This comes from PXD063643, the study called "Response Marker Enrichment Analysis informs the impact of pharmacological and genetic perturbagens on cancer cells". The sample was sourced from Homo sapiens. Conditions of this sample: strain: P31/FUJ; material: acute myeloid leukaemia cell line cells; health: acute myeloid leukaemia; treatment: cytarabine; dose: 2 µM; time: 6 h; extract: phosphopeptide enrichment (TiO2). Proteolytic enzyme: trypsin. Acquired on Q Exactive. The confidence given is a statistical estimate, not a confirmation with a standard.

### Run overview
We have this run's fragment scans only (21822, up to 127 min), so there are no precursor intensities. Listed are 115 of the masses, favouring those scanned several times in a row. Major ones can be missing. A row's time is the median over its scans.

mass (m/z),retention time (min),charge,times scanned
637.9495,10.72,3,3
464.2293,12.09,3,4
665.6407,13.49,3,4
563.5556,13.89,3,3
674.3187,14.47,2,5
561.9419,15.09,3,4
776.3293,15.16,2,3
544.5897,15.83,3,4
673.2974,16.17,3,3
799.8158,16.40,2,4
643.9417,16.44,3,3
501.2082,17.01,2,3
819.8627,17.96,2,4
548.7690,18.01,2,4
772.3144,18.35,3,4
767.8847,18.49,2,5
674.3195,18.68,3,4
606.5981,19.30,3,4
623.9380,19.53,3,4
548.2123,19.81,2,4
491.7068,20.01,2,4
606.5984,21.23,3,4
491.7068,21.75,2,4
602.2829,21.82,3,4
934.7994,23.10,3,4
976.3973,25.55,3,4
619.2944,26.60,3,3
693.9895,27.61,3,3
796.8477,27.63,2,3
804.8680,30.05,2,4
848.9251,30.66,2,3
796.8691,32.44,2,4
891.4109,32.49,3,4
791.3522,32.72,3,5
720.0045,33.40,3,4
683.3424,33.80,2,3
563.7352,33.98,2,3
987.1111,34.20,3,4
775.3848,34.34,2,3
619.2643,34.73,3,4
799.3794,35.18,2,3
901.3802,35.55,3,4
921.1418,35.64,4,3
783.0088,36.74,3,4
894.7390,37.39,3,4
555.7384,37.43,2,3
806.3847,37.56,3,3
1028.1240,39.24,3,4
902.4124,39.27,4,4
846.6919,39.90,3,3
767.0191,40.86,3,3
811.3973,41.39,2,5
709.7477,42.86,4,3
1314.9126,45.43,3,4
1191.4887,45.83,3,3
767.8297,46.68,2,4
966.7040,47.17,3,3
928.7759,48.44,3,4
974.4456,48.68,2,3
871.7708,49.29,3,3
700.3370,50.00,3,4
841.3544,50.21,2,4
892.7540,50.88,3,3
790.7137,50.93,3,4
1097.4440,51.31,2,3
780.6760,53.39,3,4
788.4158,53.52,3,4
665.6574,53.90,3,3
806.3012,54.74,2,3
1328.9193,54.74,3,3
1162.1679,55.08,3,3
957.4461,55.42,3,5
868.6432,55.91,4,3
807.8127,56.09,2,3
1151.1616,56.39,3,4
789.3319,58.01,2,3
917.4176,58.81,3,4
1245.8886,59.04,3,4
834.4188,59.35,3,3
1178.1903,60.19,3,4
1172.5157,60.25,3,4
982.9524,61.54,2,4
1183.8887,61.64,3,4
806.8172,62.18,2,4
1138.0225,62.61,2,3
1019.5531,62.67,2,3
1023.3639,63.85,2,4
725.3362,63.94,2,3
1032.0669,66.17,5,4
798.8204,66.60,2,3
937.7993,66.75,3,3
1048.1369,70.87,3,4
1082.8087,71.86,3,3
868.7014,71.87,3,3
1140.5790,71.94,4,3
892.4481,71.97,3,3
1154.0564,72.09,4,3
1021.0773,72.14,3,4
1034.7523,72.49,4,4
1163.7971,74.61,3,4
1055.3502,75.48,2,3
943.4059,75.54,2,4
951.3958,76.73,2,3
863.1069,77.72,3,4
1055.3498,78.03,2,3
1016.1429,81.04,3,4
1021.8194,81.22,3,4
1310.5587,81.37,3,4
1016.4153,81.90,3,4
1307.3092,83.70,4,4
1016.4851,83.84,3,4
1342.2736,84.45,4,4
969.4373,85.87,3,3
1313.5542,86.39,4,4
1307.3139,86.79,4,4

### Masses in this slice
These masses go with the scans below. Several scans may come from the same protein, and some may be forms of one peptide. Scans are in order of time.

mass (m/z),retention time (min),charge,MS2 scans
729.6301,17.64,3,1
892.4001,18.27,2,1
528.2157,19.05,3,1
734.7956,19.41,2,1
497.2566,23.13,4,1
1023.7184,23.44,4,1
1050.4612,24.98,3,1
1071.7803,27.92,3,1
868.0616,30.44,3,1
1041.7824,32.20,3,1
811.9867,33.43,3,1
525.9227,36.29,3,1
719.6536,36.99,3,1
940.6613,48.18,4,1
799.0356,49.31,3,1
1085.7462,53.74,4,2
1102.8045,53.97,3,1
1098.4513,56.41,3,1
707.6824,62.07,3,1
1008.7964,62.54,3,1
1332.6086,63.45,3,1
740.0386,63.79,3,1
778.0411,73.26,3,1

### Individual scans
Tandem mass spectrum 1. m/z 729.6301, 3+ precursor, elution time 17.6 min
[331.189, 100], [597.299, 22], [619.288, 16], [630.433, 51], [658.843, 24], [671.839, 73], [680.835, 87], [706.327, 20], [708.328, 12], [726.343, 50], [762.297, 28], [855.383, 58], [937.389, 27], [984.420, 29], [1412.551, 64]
Interpreted peaks:
597.30  y5
726.34  y6 +E
855.38  y7 +E
984.42  y8 +E
708.33  y6-H2O
1412.55  y12-H3PO4
937.39  y16-H3PO4++
Shortlist:
1) SKYGLQDS[+79.9663]DEEEEEHPSK (85%)
2) none of these (15%)
Protein: Nuclear pore complex protein Nup98-Nup96 (NUP98, P52948)

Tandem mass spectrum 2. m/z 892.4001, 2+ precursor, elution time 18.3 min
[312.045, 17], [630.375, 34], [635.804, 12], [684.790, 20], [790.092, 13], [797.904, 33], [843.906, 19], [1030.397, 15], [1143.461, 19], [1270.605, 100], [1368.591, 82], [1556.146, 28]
Interpreted peaks:
1030.40  y8
1143.46  y9 +L
1368.59  y12 +PGA
684.79  y12++
1270.61  y12-H3PO4
635.80  y12-H3PO4++
Shortlist:
1) IQSSPGALSEDKC[+57.0215]S[+79.9663]PK (55%)
2) IQSSPGALS[+79.9663]EDKC[+57.0215]SPK (5%)
3) none of these (40%)
The site of the modification is ambiguous.
Protein: Kinesin-like protein KIF24 (KIF24, Q5T7B8), if the peptide is right

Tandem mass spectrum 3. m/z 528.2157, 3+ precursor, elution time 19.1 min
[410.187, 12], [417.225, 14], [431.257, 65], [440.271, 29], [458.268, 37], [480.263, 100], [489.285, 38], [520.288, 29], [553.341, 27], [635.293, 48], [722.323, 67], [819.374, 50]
Interpreted peaks:
417.23  y3 +NQR
635.29  y5 +SM
722.32  y6 +S
819.37  y7 +P
410.19  y7++
Shortlist:
1) NSNS[+79.9663]PPSPSSMNQR (50%)
2) NSNSPPS[+79.9663]PSSMNQR (30%)
3) NS[+79.9663]NSPPSPSSMNQR (10%)
The site of the modification is ambiguous.
Protein: Interferon regulatory factor 2-binding protein 2 (IRF2BP2, Q7Z5L9)

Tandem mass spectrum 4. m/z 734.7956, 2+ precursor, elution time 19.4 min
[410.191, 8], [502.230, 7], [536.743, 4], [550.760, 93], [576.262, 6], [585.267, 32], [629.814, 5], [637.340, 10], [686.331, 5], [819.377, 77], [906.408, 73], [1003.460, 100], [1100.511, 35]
Interpreted peaks:
819.38  y7
410.19  y7++
906.41  y8 +S
1003.46  y9 +P
502.23  y9++
1100.51  y10 +P
550.76  y10++
585.27  y11-H3PO4++
Shortlist:
1) SNS[+79.9663]PPSPSSMNQR (85%)
2) none of these (15%)
Protein: Interferon regulatory factor 2-binding protein 2 (IRF2BP2, Q7Z5L9)

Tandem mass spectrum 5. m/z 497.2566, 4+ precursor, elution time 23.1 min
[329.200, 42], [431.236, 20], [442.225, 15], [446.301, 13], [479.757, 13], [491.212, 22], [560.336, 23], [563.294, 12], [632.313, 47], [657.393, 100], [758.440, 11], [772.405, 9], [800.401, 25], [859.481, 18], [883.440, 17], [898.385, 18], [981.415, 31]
Interpreted peaks:
446.30  y4
560.34  y5 +N
657.39  y6 +P
329.20  y6++
758.44  y7 +T
859.48  y8 +T
431.24  b8-H3PO4++
479.76  b9-H3PO4++
563.29  internal PPRPD
Shortlist:
1) TKPPRPDS[+79.9663]PATTPNISVK (70%)
2) T[+79.9663]KPPRPDSPATTPNISVK (20%)
The site of the modification is ambiguous.
Protein: ETS-related transcription factor Elf-1 (ELF1, P32519)

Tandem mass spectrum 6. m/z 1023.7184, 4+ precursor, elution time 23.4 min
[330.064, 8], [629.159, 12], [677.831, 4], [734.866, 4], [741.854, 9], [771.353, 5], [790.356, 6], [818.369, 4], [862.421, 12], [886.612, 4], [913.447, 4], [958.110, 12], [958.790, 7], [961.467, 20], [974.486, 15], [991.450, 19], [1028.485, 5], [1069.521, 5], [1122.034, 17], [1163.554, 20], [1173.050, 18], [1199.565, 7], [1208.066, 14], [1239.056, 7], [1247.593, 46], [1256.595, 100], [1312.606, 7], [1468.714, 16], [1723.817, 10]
Interpreted peaks:
961.47  y9
1163.55  y11 +TT
1468.71  y14 +PAH
734.87  y14++
1723.82  y17 +PAS
862.42  y17++
1122.03  y22++
1208.07  y24++ +AT
1256.60  y25++ +P
818.37  b7
790.36  b13++
677.83  y13-NH3++
1069.52  y21-H2O++
1199.57  y24-NH3++
1247.59  y25-H2O++
Shortlist:
1) TQSEESRPQS[+79.9663]LQQPATSTTETPASPAHTTPQTQSTSGR with an M+1 precursor (15%)
2) TQS[+79.9663]EESRPQSLQQPATSTTETPASPAHTTPQTQSTSGR with an M+1 precursor (10%)
3) TQSEES[+79.9663]RPQSLQQPATSTTETPASPAHTTPQTQSTSGR with an M+1 precursor (10%)
4) T[+79.9663]QSEESRPQSLQQPATSTTETPASPAHTTPQTQSTSGR with an M+1 precursor (5%)
5) none of these (60%)
The site of the modification is ambiguous.
Protein: Cyclic AMP-dependent transcription factor ATF-2 (ATF2, P15336), if the peptide is right

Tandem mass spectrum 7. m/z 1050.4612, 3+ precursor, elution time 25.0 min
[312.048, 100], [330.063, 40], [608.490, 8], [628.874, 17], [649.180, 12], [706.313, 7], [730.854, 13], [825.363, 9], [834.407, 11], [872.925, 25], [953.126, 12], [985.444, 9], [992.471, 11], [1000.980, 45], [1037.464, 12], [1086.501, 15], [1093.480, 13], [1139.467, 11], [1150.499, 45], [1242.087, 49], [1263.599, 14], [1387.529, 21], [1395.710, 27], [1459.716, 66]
Interpreted peaks:
706.31  y6
834.41  y7 +K
1093.48  y10 +GSD
1150.50  y11 +G
1263.60  y12 +I
1459.72  y14 +PV
872.93  y17++ +PST
1242.09  y26++
1086.50  y11-CH4SO
1395.71  y14-CH4SO
649.18  b6-H2O
1387.53  b15-H2O
Shortlist:
1) SHMSGS[+79.9663]PGPGGSNTAPSTPVIGGSDKPGM[+15.9949]EEK (40%)
2) SHMS[+79.9663]GSPGPGGSNTAPSTPVIGGSDKPGM[+15.9949]EEK (35%)
3) S[+79.9663]HMSGSPGPGGSNTAPSTPVIGGSDKPGM[+15.9949]EEK (15%)
The site of the modification is ambiguous.
Protein: Extended synaptotagmin-2 (ESYT2, A0FGR8)

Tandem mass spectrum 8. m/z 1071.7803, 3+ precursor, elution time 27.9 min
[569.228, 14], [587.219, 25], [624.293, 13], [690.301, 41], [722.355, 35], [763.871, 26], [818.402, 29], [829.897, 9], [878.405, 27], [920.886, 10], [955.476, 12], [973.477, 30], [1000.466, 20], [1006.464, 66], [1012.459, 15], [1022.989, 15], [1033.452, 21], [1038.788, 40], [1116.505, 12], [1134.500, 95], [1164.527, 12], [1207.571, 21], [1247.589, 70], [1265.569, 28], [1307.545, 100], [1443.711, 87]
Interpreted peaks:
690.30  y6
818.40  y7 +K
1134.50  y11
1247.59  y12 +I
624.29  y12++
1443.71  y14 +PV
722.36  y14++
587.22  b6
1116.51  y11-H2O
763.87  y15-H3PO4++
1307.55  b15-H3PO4
Shortlist:
1) SHMSGSPGPGGS[+79.9663]NTAPST[+79.9663]PVIGGSDKPGMEEK (30%)
2) SHMSGSPGPGGSNT[+79.9663]APST[+79.9663]PVIGGSDKPGMEEK (25%)
3) SHMSGSPGPGGSNTAPS[+79.9663]T[+79.9663]PVIGGSDKPGMEEK (15%)
4) SHMSGS[+79.9663]PGPGGSNTAPST[+79.9663]PVIGGSDKPGMEEK (10%)
5) none of these (20%)
The site of the modification is ambiguous.
Protein: Extended synaptotagmin-2 (ESYT2, A0FGR8), if the peptide is right

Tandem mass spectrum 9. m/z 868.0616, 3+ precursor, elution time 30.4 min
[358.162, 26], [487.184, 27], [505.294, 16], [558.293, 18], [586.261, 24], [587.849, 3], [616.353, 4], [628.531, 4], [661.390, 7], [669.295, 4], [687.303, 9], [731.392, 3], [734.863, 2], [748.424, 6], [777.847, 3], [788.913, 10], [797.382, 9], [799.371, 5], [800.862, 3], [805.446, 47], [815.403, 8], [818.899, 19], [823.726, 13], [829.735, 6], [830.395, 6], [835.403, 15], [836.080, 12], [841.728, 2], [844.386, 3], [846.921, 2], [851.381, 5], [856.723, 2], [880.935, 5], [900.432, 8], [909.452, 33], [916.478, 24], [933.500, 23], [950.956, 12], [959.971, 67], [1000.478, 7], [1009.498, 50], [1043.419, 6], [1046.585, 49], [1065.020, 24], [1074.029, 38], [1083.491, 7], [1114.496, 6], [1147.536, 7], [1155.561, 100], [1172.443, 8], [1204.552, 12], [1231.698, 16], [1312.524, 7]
Interpreted peaks:
505.29  y5
661.39  y7 +GV
748.42  y8 +S
805.45  y9 +G
933.50  y10 +Q
1046.59  y11 +L
587.85  y12++ +K
1231.70  y13 +G
616.35  y13++
731.39  y15++ +ET
788.91  y16++ +D
1204.55  y23++
586.26  b5
687.30  b6 +T
916.48  y10-NH3
880.94  y18-H3PO4++
909.45  y19-H3PO4++
959.97  y20-H3PO4++
1009.50  y21-H3PO4++
1074.03  y22-H3PO4++
1114.50  y22-NH3++
1155.56  y23-H3PO4++
669.30  b6-H2O
1043.42  b10-H3PO4
1172.44  b11-H3PO4
835.40  precursor-H3PO4+++
Shortlist:
1) GHYEVTGS[+79.9663]DDETGKLQGSGVSLASK (98%)
Protein: Neuroblast differentiation-associated protein AHNAK (AHNAK, Q09666)

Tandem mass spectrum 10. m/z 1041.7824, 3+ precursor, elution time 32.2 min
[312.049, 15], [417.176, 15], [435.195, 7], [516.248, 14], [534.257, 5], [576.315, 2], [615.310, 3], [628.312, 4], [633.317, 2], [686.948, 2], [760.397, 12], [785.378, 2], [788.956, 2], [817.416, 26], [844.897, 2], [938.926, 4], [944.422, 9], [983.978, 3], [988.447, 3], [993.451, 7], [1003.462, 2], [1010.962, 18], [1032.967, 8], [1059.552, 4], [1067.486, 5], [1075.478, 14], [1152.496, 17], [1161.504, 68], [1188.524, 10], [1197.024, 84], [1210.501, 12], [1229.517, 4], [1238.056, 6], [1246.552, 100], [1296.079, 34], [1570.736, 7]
Interpreted peaks:
576.32  y6
760.40  y8 +PS
817.42  y9 +G
1059.55  y11 +NK
944.42  y19++
1210.50  y25++
435.20  b4
534.26  b5 +V
633.32  b6 +V
844.90  y18-H3PO4++
938.93  y20-H3PO4++
1010.96  y22-H3PO4++
1075.48  y23-H3PO4++
1161.50  y25-H3PO4++
1197.02  y26-H3PO4++
1246.55  y27-H3PO4++
1296.08  y28-H3PO4++
417.18  b4-H2O
516.25  b5-H2O
615.31  b6-H2O
Shortlist:
1) ADFTVVAGDEGSSTTGGSS[+79.9663]EENKGPSGSAVSR (35%)
2) ADFTVVAGDEGSSTTGGS[+79.9663]SEENKGPSGSAVSR (30%)
3) ADFTVVAGDEGSSTT[+79.9663]GGSSEENKGPSGSAVSR (20%)
4) none of these (15%)
The site of the modification is ambiguous.
Protein: DNA ligase 3 (LIG3, P49916)

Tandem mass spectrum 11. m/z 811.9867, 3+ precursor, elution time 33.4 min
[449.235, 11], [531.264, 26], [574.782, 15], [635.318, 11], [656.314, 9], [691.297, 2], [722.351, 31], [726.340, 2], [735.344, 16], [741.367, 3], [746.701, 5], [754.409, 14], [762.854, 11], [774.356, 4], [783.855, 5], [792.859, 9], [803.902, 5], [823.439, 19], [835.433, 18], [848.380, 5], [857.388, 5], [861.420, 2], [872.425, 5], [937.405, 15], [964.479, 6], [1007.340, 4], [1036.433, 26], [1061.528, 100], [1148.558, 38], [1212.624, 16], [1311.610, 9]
Interpreted peaks:
449.24  y3 +HHR
635.32  y4 +W
722.35  y5 +S
835.43  y6 +I
964.48  y7 +E
1061.53  y8 +P
531.26  y8++
1148.56  y9 +S
574.78  y9++
1311.61  y10 +Y
656.31  y10++
735.34  y12++ +GT
792.86  y13++ +D
857.39  y14++ +E
937.41  y15++ +C[+57.0215]
726.34  y12-H2O++
783.86  y13-H2O++
848.38  y14-H2O++
1036.43  y17-H3PO4++
Shortlist:
1) TYS[+79.9663]EC[+57.0215]EDGTYSPEISWHHR (85%)
2) T[+79.9663]YSEC[+57.0215]EDGTYSPEISWHHR (5%)
3) TY[+79.9663]SEC[+57.0215]EDGTYSPEISWHHR (5%)
The site of the modification is ambiguous.
Protein: Phosphatidylserine synthase 1 (PTDSS1, P48651)

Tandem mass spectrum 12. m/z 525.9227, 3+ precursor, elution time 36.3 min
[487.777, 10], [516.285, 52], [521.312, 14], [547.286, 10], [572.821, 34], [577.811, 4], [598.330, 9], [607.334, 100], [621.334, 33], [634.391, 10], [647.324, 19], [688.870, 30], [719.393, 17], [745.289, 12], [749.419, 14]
Interpreted peaks:
547.29  y5
487.78  y9++
516.29  y10++ +G
572.82  y11++ +L
607.33  y12-H3PO4++
647.32  y12-H2O++
688.87  y13-H3PO4++
Shortlist:
1) TYS[+79.9663]LGSALRPSTSR (90%)
Protein: Vimentin (VIM, P08670)

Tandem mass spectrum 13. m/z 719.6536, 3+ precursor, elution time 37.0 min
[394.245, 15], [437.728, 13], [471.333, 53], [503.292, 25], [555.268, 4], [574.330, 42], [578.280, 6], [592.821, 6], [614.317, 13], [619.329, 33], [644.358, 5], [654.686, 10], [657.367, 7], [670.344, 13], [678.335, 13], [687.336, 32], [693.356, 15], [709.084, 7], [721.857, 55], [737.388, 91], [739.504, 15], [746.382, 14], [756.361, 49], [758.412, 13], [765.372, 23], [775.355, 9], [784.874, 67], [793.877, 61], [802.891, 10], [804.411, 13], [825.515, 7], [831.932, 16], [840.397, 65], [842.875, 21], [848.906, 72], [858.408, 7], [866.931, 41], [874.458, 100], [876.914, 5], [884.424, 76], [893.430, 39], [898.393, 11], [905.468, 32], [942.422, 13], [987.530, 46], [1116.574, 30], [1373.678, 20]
Interpreted peaks:
503.29  y4
574.33  y5 +A
737.39  y6 +Y
874.46  y7 +H
437.73  y7++
987.53  y8 +L
1116.57  y9 +E
1373.68  y11 +EQ
687.34  y11++
842.88  y14++ +GSS[+79.9663]
942.42  y16++ +AQ
614.32  y10-NH3++
678.34  y11-H2O++
721.86  y12-H3PO4++
765.37  y13-H3PO4++
793.88  y14-H3PO4++
898.39  y15-NH3++
893.43  y16-H3PO4++
Shortlist:
1) SWAQGSS[+79.9663]EQELHYASLQR (90%)
2) SWAQGS[+79.9663]SEQELHYASLQR (10%)
The site of the modification is ambiguous.
Protein: Leukocyte-specific transcript 1 protein (LST1, O00453)

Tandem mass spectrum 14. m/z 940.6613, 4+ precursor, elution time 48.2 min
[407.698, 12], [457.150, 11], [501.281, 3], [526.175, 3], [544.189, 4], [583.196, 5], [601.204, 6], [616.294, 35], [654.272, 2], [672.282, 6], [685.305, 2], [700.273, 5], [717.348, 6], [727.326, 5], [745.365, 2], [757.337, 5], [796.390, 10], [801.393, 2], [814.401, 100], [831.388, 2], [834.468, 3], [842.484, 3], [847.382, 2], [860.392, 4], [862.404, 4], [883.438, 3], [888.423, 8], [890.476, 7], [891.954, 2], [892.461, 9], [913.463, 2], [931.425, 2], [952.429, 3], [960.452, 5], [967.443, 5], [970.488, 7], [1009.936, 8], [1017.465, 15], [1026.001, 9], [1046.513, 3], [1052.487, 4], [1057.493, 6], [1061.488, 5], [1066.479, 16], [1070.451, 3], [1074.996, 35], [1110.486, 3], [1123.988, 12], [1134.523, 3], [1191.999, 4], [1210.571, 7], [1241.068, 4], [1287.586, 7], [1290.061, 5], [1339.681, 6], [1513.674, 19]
Interpreted peaks:
616.29  y6
717.35  y7 +T
814.40  y8 +P
407.70  y8++
913.46  y9 +V
970.49  y10 +G
1287.59  y13 +DDS
1513.67  y15 +PE
757.34  y15++
862.40  b8
1123.99  b19++
796.39  y8-H2O
931.43  b9-H3PO4
1075.00  b19-H3PO4++
544.19  internal PEDDS
Shortlist:
1) SKPSS[+79.9663]PVVS[+79.9663]EKEFNLDDNIPEDDSGVPTPEDAGK (35%)
2) S[+79.9663]KPSSPVVS[+79.9663]EKEFNLDDNIPEDDSGVPTPEDAGK (15%)
3) S[+79.9663]KPSS[+79.9663]PVVSEKEFNLDDNIPEDDSGVPTPEDAGK (15%)
4) SKPS[+79.9663]SPVVS[+79.9663]EKEFNLDDNIPEDDSGVPTPEDAGK (10%)
5) none of these (25%)
The site of the modification is ambiguous.
Protein: SAM and SH3 domain-containing protein 3 (SASH3, O75995), if the peptide is right

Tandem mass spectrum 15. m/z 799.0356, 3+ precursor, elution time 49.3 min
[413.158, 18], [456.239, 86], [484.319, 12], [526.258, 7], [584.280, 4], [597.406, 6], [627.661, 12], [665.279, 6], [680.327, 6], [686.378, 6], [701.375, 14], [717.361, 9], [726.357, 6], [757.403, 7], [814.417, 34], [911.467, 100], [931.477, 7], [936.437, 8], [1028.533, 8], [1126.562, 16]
Interpreted peaks:
717.36  y6
814.42  y7 +P
911.47  y8 +P
456.24  y8++
1126.56  y11 +GGT
526.26  b5-H2O
Shortlist:
1) DDLSLYGAS[+79.9663]PGLGGTPPSQNNVR (45%)
2) DDLS[+79.9663]LYGASPGLGGTPPSQNNVR (10%)
3) none of these (45%)
The site of the modification is ambiguous.
Protein: Uncharacterized protein C15orf39 (C15orf39, Q6ZRI6), if the peptide is right

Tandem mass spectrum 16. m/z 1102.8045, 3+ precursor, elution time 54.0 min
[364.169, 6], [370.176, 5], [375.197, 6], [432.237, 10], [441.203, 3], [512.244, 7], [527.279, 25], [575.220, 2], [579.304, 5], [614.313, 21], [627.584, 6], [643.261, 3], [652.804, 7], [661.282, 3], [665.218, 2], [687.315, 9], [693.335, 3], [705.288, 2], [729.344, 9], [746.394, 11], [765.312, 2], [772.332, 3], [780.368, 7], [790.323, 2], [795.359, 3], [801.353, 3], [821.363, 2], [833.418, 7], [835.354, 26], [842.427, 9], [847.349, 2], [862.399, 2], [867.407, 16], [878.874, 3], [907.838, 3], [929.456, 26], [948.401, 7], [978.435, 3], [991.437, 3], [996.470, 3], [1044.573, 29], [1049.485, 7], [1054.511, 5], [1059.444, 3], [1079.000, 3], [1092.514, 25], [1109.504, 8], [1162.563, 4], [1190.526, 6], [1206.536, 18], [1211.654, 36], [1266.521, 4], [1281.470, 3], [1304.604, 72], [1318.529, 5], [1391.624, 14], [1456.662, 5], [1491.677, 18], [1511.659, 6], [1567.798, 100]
Interpreted peaks:
527.28  y5
614.31  y6 +S
729.34  y7 +D
842.43  y8 +L
929.46  y9 +S
1092.51  y10 +Y
1304.60  y12 +PD
652.80  y12++
835.35  y15++ +PTS[+79.9663]
878.87  y16++ +S
1206.54  b11
1190.53  y11-NH3
687.32  y13-H3PO4++
512.24  b5-H2O
Shortlist:
1) ALSEEM[+15.9949]ADTLEEGSASPTS[+79.9663]PDYSLDSPGPEK (55%)
2) ALSEEM[+15.9949]ADTLEEGSAS[+79.9663]PTSPDYSLDSPGPEK (20%)
3) ALSEEM[+15.9949]ADTLEEGSASPT[+79.9663]SPDYSLDSPGPEK (5%)
4) none of these (20%)
The site of the modification is ambiguous.
Protein: SAM and SH3 domain-containing protein 3 (SASH3, O75995)

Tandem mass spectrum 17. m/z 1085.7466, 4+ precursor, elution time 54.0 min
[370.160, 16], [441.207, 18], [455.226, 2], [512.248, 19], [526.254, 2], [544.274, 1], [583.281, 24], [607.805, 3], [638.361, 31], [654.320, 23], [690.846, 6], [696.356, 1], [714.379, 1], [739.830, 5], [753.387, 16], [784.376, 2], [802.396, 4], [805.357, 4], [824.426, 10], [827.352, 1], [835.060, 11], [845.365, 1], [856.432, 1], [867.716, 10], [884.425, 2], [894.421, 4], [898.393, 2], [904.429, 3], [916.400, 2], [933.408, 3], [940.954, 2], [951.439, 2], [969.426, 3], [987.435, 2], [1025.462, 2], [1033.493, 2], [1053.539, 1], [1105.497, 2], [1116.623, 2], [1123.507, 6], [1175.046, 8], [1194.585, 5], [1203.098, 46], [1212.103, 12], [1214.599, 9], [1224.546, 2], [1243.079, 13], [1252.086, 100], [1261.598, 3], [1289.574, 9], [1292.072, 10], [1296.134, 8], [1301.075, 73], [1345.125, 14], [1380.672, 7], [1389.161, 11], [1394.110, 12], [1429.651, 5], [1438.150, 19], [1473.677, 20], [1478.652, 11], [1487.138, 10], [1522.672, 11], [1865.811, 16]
Interpreted peaks: none made
Shortlist: no reliable match

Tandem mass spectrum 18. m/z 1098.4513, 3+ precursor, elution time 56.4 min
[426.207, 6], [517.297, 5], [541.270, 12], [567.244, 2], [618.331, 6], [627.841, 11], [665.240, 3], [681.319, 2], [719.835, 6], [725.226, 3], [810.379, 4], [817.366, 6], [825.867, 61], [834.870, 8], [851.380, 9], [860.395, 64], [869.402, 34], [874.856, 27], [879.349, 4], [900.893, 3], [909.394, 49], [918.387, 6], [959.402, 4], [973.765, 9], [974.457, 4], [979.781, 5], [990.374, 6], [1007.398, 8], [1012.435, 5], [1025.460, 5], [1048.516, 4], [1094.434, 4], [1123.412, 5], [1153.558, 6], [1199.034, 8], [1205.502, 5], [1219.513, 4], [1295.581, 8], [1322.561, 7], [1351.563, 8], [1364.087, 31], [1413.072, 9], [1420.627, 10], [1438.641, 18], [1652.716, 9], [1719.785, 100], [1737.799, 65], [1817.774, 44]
Interpreted peaks: none made
Shortlist: no confident match

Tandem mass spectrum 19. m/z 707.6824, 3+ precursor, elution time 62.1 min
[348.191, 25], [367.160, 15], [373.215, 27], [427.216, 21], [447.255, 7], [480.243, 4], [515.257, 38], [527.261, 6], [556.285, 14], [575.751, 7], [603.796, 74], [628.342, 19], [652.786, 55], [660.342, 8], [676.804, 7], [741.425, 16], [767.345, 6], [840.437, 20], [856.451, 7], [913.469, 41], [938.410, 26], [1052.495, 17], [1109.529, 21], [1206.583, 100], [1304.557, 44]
Interpreted peaks:
373.22  y3 +PTR
767.35  y6 +INS[+79.9663]
938.41  y8 +GN
575.75  y10++ +PD
1304.56  y12 +PG
652.79  y12++
348.19  b3 +SFL
447.26  b4 +V
556.29  y5-H3PO4
840.44  y8-H3PO4
1052.50  y10-H3PO4
1109.53  y11-H3PO4
1206.58  y12-H3PO4
603.80  y12-H3PO4++
660.34  y13-H3PO4++
367.16  internal PGPD
Shortlist:
1) SFLVASVLPGPDGNINS[+79.9663]PTR (98%)
Protein: Pogo transposable element with ZNF domain (POGZ, Q7Z3K3)

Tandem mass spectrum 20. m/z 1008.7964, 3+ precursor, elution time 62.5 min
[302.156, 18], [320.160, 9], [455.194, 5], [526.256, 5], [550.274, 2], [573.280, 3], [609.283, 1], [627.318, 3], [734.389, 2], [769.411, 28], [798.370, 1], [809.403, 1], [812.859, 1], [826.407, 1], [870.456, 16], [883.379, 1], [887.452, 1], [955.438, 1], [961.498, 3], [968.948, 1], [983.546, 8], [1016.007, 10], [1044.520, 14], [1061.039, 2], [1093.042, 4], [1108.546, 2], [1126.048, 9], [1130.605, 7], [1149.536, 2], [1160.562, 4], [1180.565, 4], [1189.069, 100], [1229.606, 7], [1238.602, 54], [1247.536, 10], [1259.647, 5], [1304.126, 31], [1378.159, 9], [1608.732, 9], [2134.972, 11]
Interpreted peaks:
573.28  y5
769.41  y7 +PV
870.46  y8 +T
983.55  y9 +L
1130.61  y10 +F
1259.65  y11 +E
1016.01  y17++
1044.52  y18++ +G
1126.05  y19++ +Y
320.16  b3 +ATF
550.27  b5 +MV
1247.54  b11
883.38  b15++
1160.56  y20-H3PO4++
1189.07  y21-H3PO4++
1238.60  y22-H3PO4++
1304.13  y23-H3PO4++
302.16  b3-H2O
1149.54  b11-H3PO4
Shortlist:
1) ATFMVGS[+79.9663]YGPRPEEYEFLTPVEEAPK (99%)
Protein: Rho GDP-dissociation inhibitor 2 (ARHGDIB, P52566)

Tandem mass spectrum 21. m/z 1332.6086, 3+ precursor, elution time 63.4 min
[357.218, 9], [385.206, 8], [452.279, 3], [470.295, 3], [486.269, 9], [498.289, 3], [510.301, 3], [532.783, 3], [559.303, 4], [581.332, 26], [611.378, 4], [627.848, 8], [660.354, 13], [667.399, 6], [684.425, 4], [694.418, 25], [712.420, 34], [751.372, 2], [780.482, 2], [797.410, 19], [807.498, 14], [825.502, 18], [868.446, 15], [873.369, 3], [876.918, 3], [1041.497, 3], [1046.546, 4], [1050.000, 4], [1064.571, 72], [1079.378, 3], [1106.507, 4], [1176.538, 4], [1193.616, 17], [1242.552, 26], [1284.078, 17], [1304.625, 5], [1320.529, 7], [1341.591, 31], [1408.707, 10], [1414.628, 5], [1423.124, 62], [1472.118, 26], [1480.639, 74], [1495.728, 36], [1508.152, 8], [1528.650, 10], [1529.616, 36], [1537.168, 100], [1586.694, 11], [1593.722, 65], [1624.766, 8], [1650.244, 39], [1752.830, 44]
Interpreted peaks:
559.30  y5
660.35  y6 +T
797.41  y7 +H
868.45  y8 +A
1064.57  y10 +PV
532.78  y10++
1193.62  y11 +E
1408.71  y13 +SQ
1495.73  y14 +S
1624.77  y15 +E
1752.83  y17 +GA
876.92  y17++
1242.55  y24++
1472.12  y27++ +YDT[+79.9663]
1529.62  y28++ +D
470.30  b5
712.42  b7 +EL
825.50  b8 +L
1046.55  y10-H2O
1304.63  y12-NH3
1284.08  y25-H3PO4++
1341.59  y26-H3PO4++
1423.12  y27-H3PO4++
1480.64  y28-H3PO4++
1537.17  y29-H3PO4++
1593.72  y30-H3PO4++
1650.24  y31-H3PO4++
452.28  b5-H2O
581.33  b6-H2O
694.42  b7-H2O
807.50  b8-H2O
684.43  a7
385.21  internal AAEL
Shortlist:
1) LLTAAELLLDYDT[+79.9663]GSEEAEEGAESSQEPVAHTVSEPK (65%)
2) LLTAAELLLDYDTGS[+79.9663]EEAEEGAESSQEPVAHTVSEPK (30%)
The site of the modification is ambiguous.
Protein: SAM and SH3 domain-containing protein 3 (SASH3, O75995)

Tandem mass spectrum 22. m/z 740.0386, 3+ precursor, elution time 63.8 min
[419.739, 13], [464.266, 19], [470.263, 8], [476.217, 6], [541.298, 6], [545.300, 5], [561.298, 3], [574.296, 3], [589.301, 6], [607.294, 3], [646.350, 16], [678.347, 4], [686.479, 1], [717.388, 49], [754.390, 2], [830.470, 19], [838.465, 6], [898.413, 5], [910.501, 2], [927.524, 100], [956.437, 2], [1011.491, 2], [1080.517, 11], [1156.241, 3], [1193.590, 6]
Interpreted peaks:
545.30  y4
646.35  y5 +T
717.39  y6 +A
830.47  y7 +I
927.52  y8 +P
464.27  y8++
898.41  b9
1011.49  b10 +I
910.50  y8-NH3
678.35  b7-H2O
1080.52  b11-H3PO4
Shortlist:
1) EPTPSIASDIS[+79.9663]LPIATQELR (80%)
2) EPT[+79.9663]PSIASDISLPIATQELR (5%)
3) none of these (15%)
The site of the modification is ambiguous.
Protein: Extended synaptotagmin-2 (ESYT2, A0FGR8)

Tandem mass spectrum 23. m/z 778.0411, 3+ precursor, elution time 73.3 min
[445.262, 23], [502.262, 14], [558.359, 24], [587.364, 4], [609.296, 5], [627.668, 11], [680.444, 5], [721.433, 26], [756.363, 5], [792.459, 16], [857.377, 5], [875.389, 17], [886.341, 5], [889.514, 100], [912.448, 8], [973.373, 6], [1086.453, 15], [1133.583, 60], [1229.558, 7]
Interpreted peaks:
558.36  y5
721.43  y6 +Y
792.46  y7 +A
889.51  y8 +P
445.26  y8++
1133.58  y10 +DE
973.37  b8
1086.45  b9 +L
875.39  b8-H3PO4
Shortlist:
1) S[+79.9663]LSQSFENLLDEPAYGLIQK (30%)
2) SLSQS[+79.9663]FENLLDEPAYGLIQK (30%)
3) SLS[+79.9663]QSFENLLDEPAYGLIQK (25%)
The site of the modification is ambiguous.
Protein: Isoform 2 of TBC1 domain family member 15 (TBC1D15, Q8TC07-2) (or a close relative)

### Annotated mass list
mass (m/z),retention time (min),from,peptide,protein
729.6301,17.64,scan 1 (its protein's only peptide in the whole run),SKYGLQDS[+79.9663]DEEEEEHPSK,NUP98 (rests on one peptide)
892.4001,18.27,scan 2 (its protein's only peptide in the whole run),IQSSPGALSEDKC[+57.0215]S[+79.9663]PK (uncertain),"KIF24, if the peptide is right (rests on one peptide)"
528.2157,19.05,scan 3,NSNS[+79.9663]PPSPSSMNQR (site uncertain),IRF2BP2
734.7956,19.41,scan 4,SNS[+79.9663]PPSPSSMNQR,IRF2BP2
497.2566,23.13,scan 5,TKPPRPDS[+79.9663]PATTPNISVK (site uncertain),ELF1
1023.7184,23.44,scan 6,TQSEESRPQS[+79.9663]LQQPATSTTETPASPAHTTPQTQSTSGR with an M+1 precursor (only a guess),"ATF2, if the peptide is right"
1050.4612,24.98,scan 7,SHMSGS[+79.9663]PGPGGSNTAPSTPVIGGSDKPGM[+15.9949]EEK (site uncertain),ESYT2
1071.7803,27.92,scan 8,SHMSGSPGPGGS[+79.9663]NTAPST[+79.9663]PVIGGSDKPGMEEK (only a guess),"ESYT2, if the peptide is right"
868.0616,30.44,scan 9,GHYEVTGS[+79.9663]DDETGKLQGSGVSLASK,AHNAK
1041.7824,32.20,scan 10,ADFTVVAGDEGSSTTGGSS[+79.9663]EENKGPSGSAVSR (site uncertain),LIG3
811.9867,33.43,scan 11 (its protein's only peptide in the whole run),TYS[+79.9663]EC[+57.0215]EDGTYSPEISWHHR (site uncertain),PTDSS1 (rests on one peptide)
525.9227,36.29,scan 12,TYS[+79.9663]LGSALRPSTSR,VIM
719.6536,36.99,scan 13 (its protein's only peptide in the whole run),SWAQGSS[+79.9663]EQELHYASLQR (site uncertain),LST1 (rests on one peptide)
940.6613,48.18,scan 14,SKPSS[+79.9663]PVVS[+79.9663]EKEFNLDDNIPEDDSGVPTPEDAGK (only a guess),"SASH3, if the peptide is right"
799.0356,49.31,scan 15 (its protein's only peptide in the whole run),DDLSLYGAS[+79.9663]PGLGGTPPSQNNVR (only a guess),"C15orf39, if the peptide is right (rests on one peptide)"
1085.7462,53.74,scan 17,unknown,-
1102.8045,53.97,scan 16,ALSEEM[+15.9949]ADTLEEGSASPTS[+79.9663]PDYSLDSPGPEK (site uncertain),SASH3
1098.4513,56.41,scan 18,unknown,-
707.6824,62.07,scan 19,SFLVASVLPGPDGNINS[+79.9663]PTR,POGZ
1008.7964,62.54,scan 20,ATFMVGS[+79.9663]YGPRPEEYEFLTPVEEAPK,ARHGDIB
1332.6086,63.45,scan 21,LLTAAELLLDYDT[+79.9663]GSEEAEEGAESSQEPVAHTVSEPK (site uncertain),SASH3
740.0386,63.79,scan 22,EPTPSIASDIS[+79.9663]LPIATQELR (site uncertain),ESYT2
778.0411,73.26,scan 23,S[+79.9663]LSQSFENLLDEPAYGLIQK (site uncertain),TBC1D15 (or a close relative)

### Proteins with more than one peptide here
- Scans 3 and 4: 2 peptides of Interferon regulatory factor 2-binding protein 2 (IRF2BP2, Q7Z5L9). These scans cover residues 454-467 of its 587 residues.
- Scans 7 and 22: 2 peptides of Extended synaptotagmin-2 (ESYT2, A0FGR8). These scans cover residues 688-719 and 751-770 of its 921 residues. Scan 8 may belong here too.
- Scans 16 and 21: 2 peptides of SAM and SH3 domain-containing protein 3 (SASH3, O75995). These scans cover residues 95-125 and 306-342 of its 380 residues. Scan 14 may belong here too.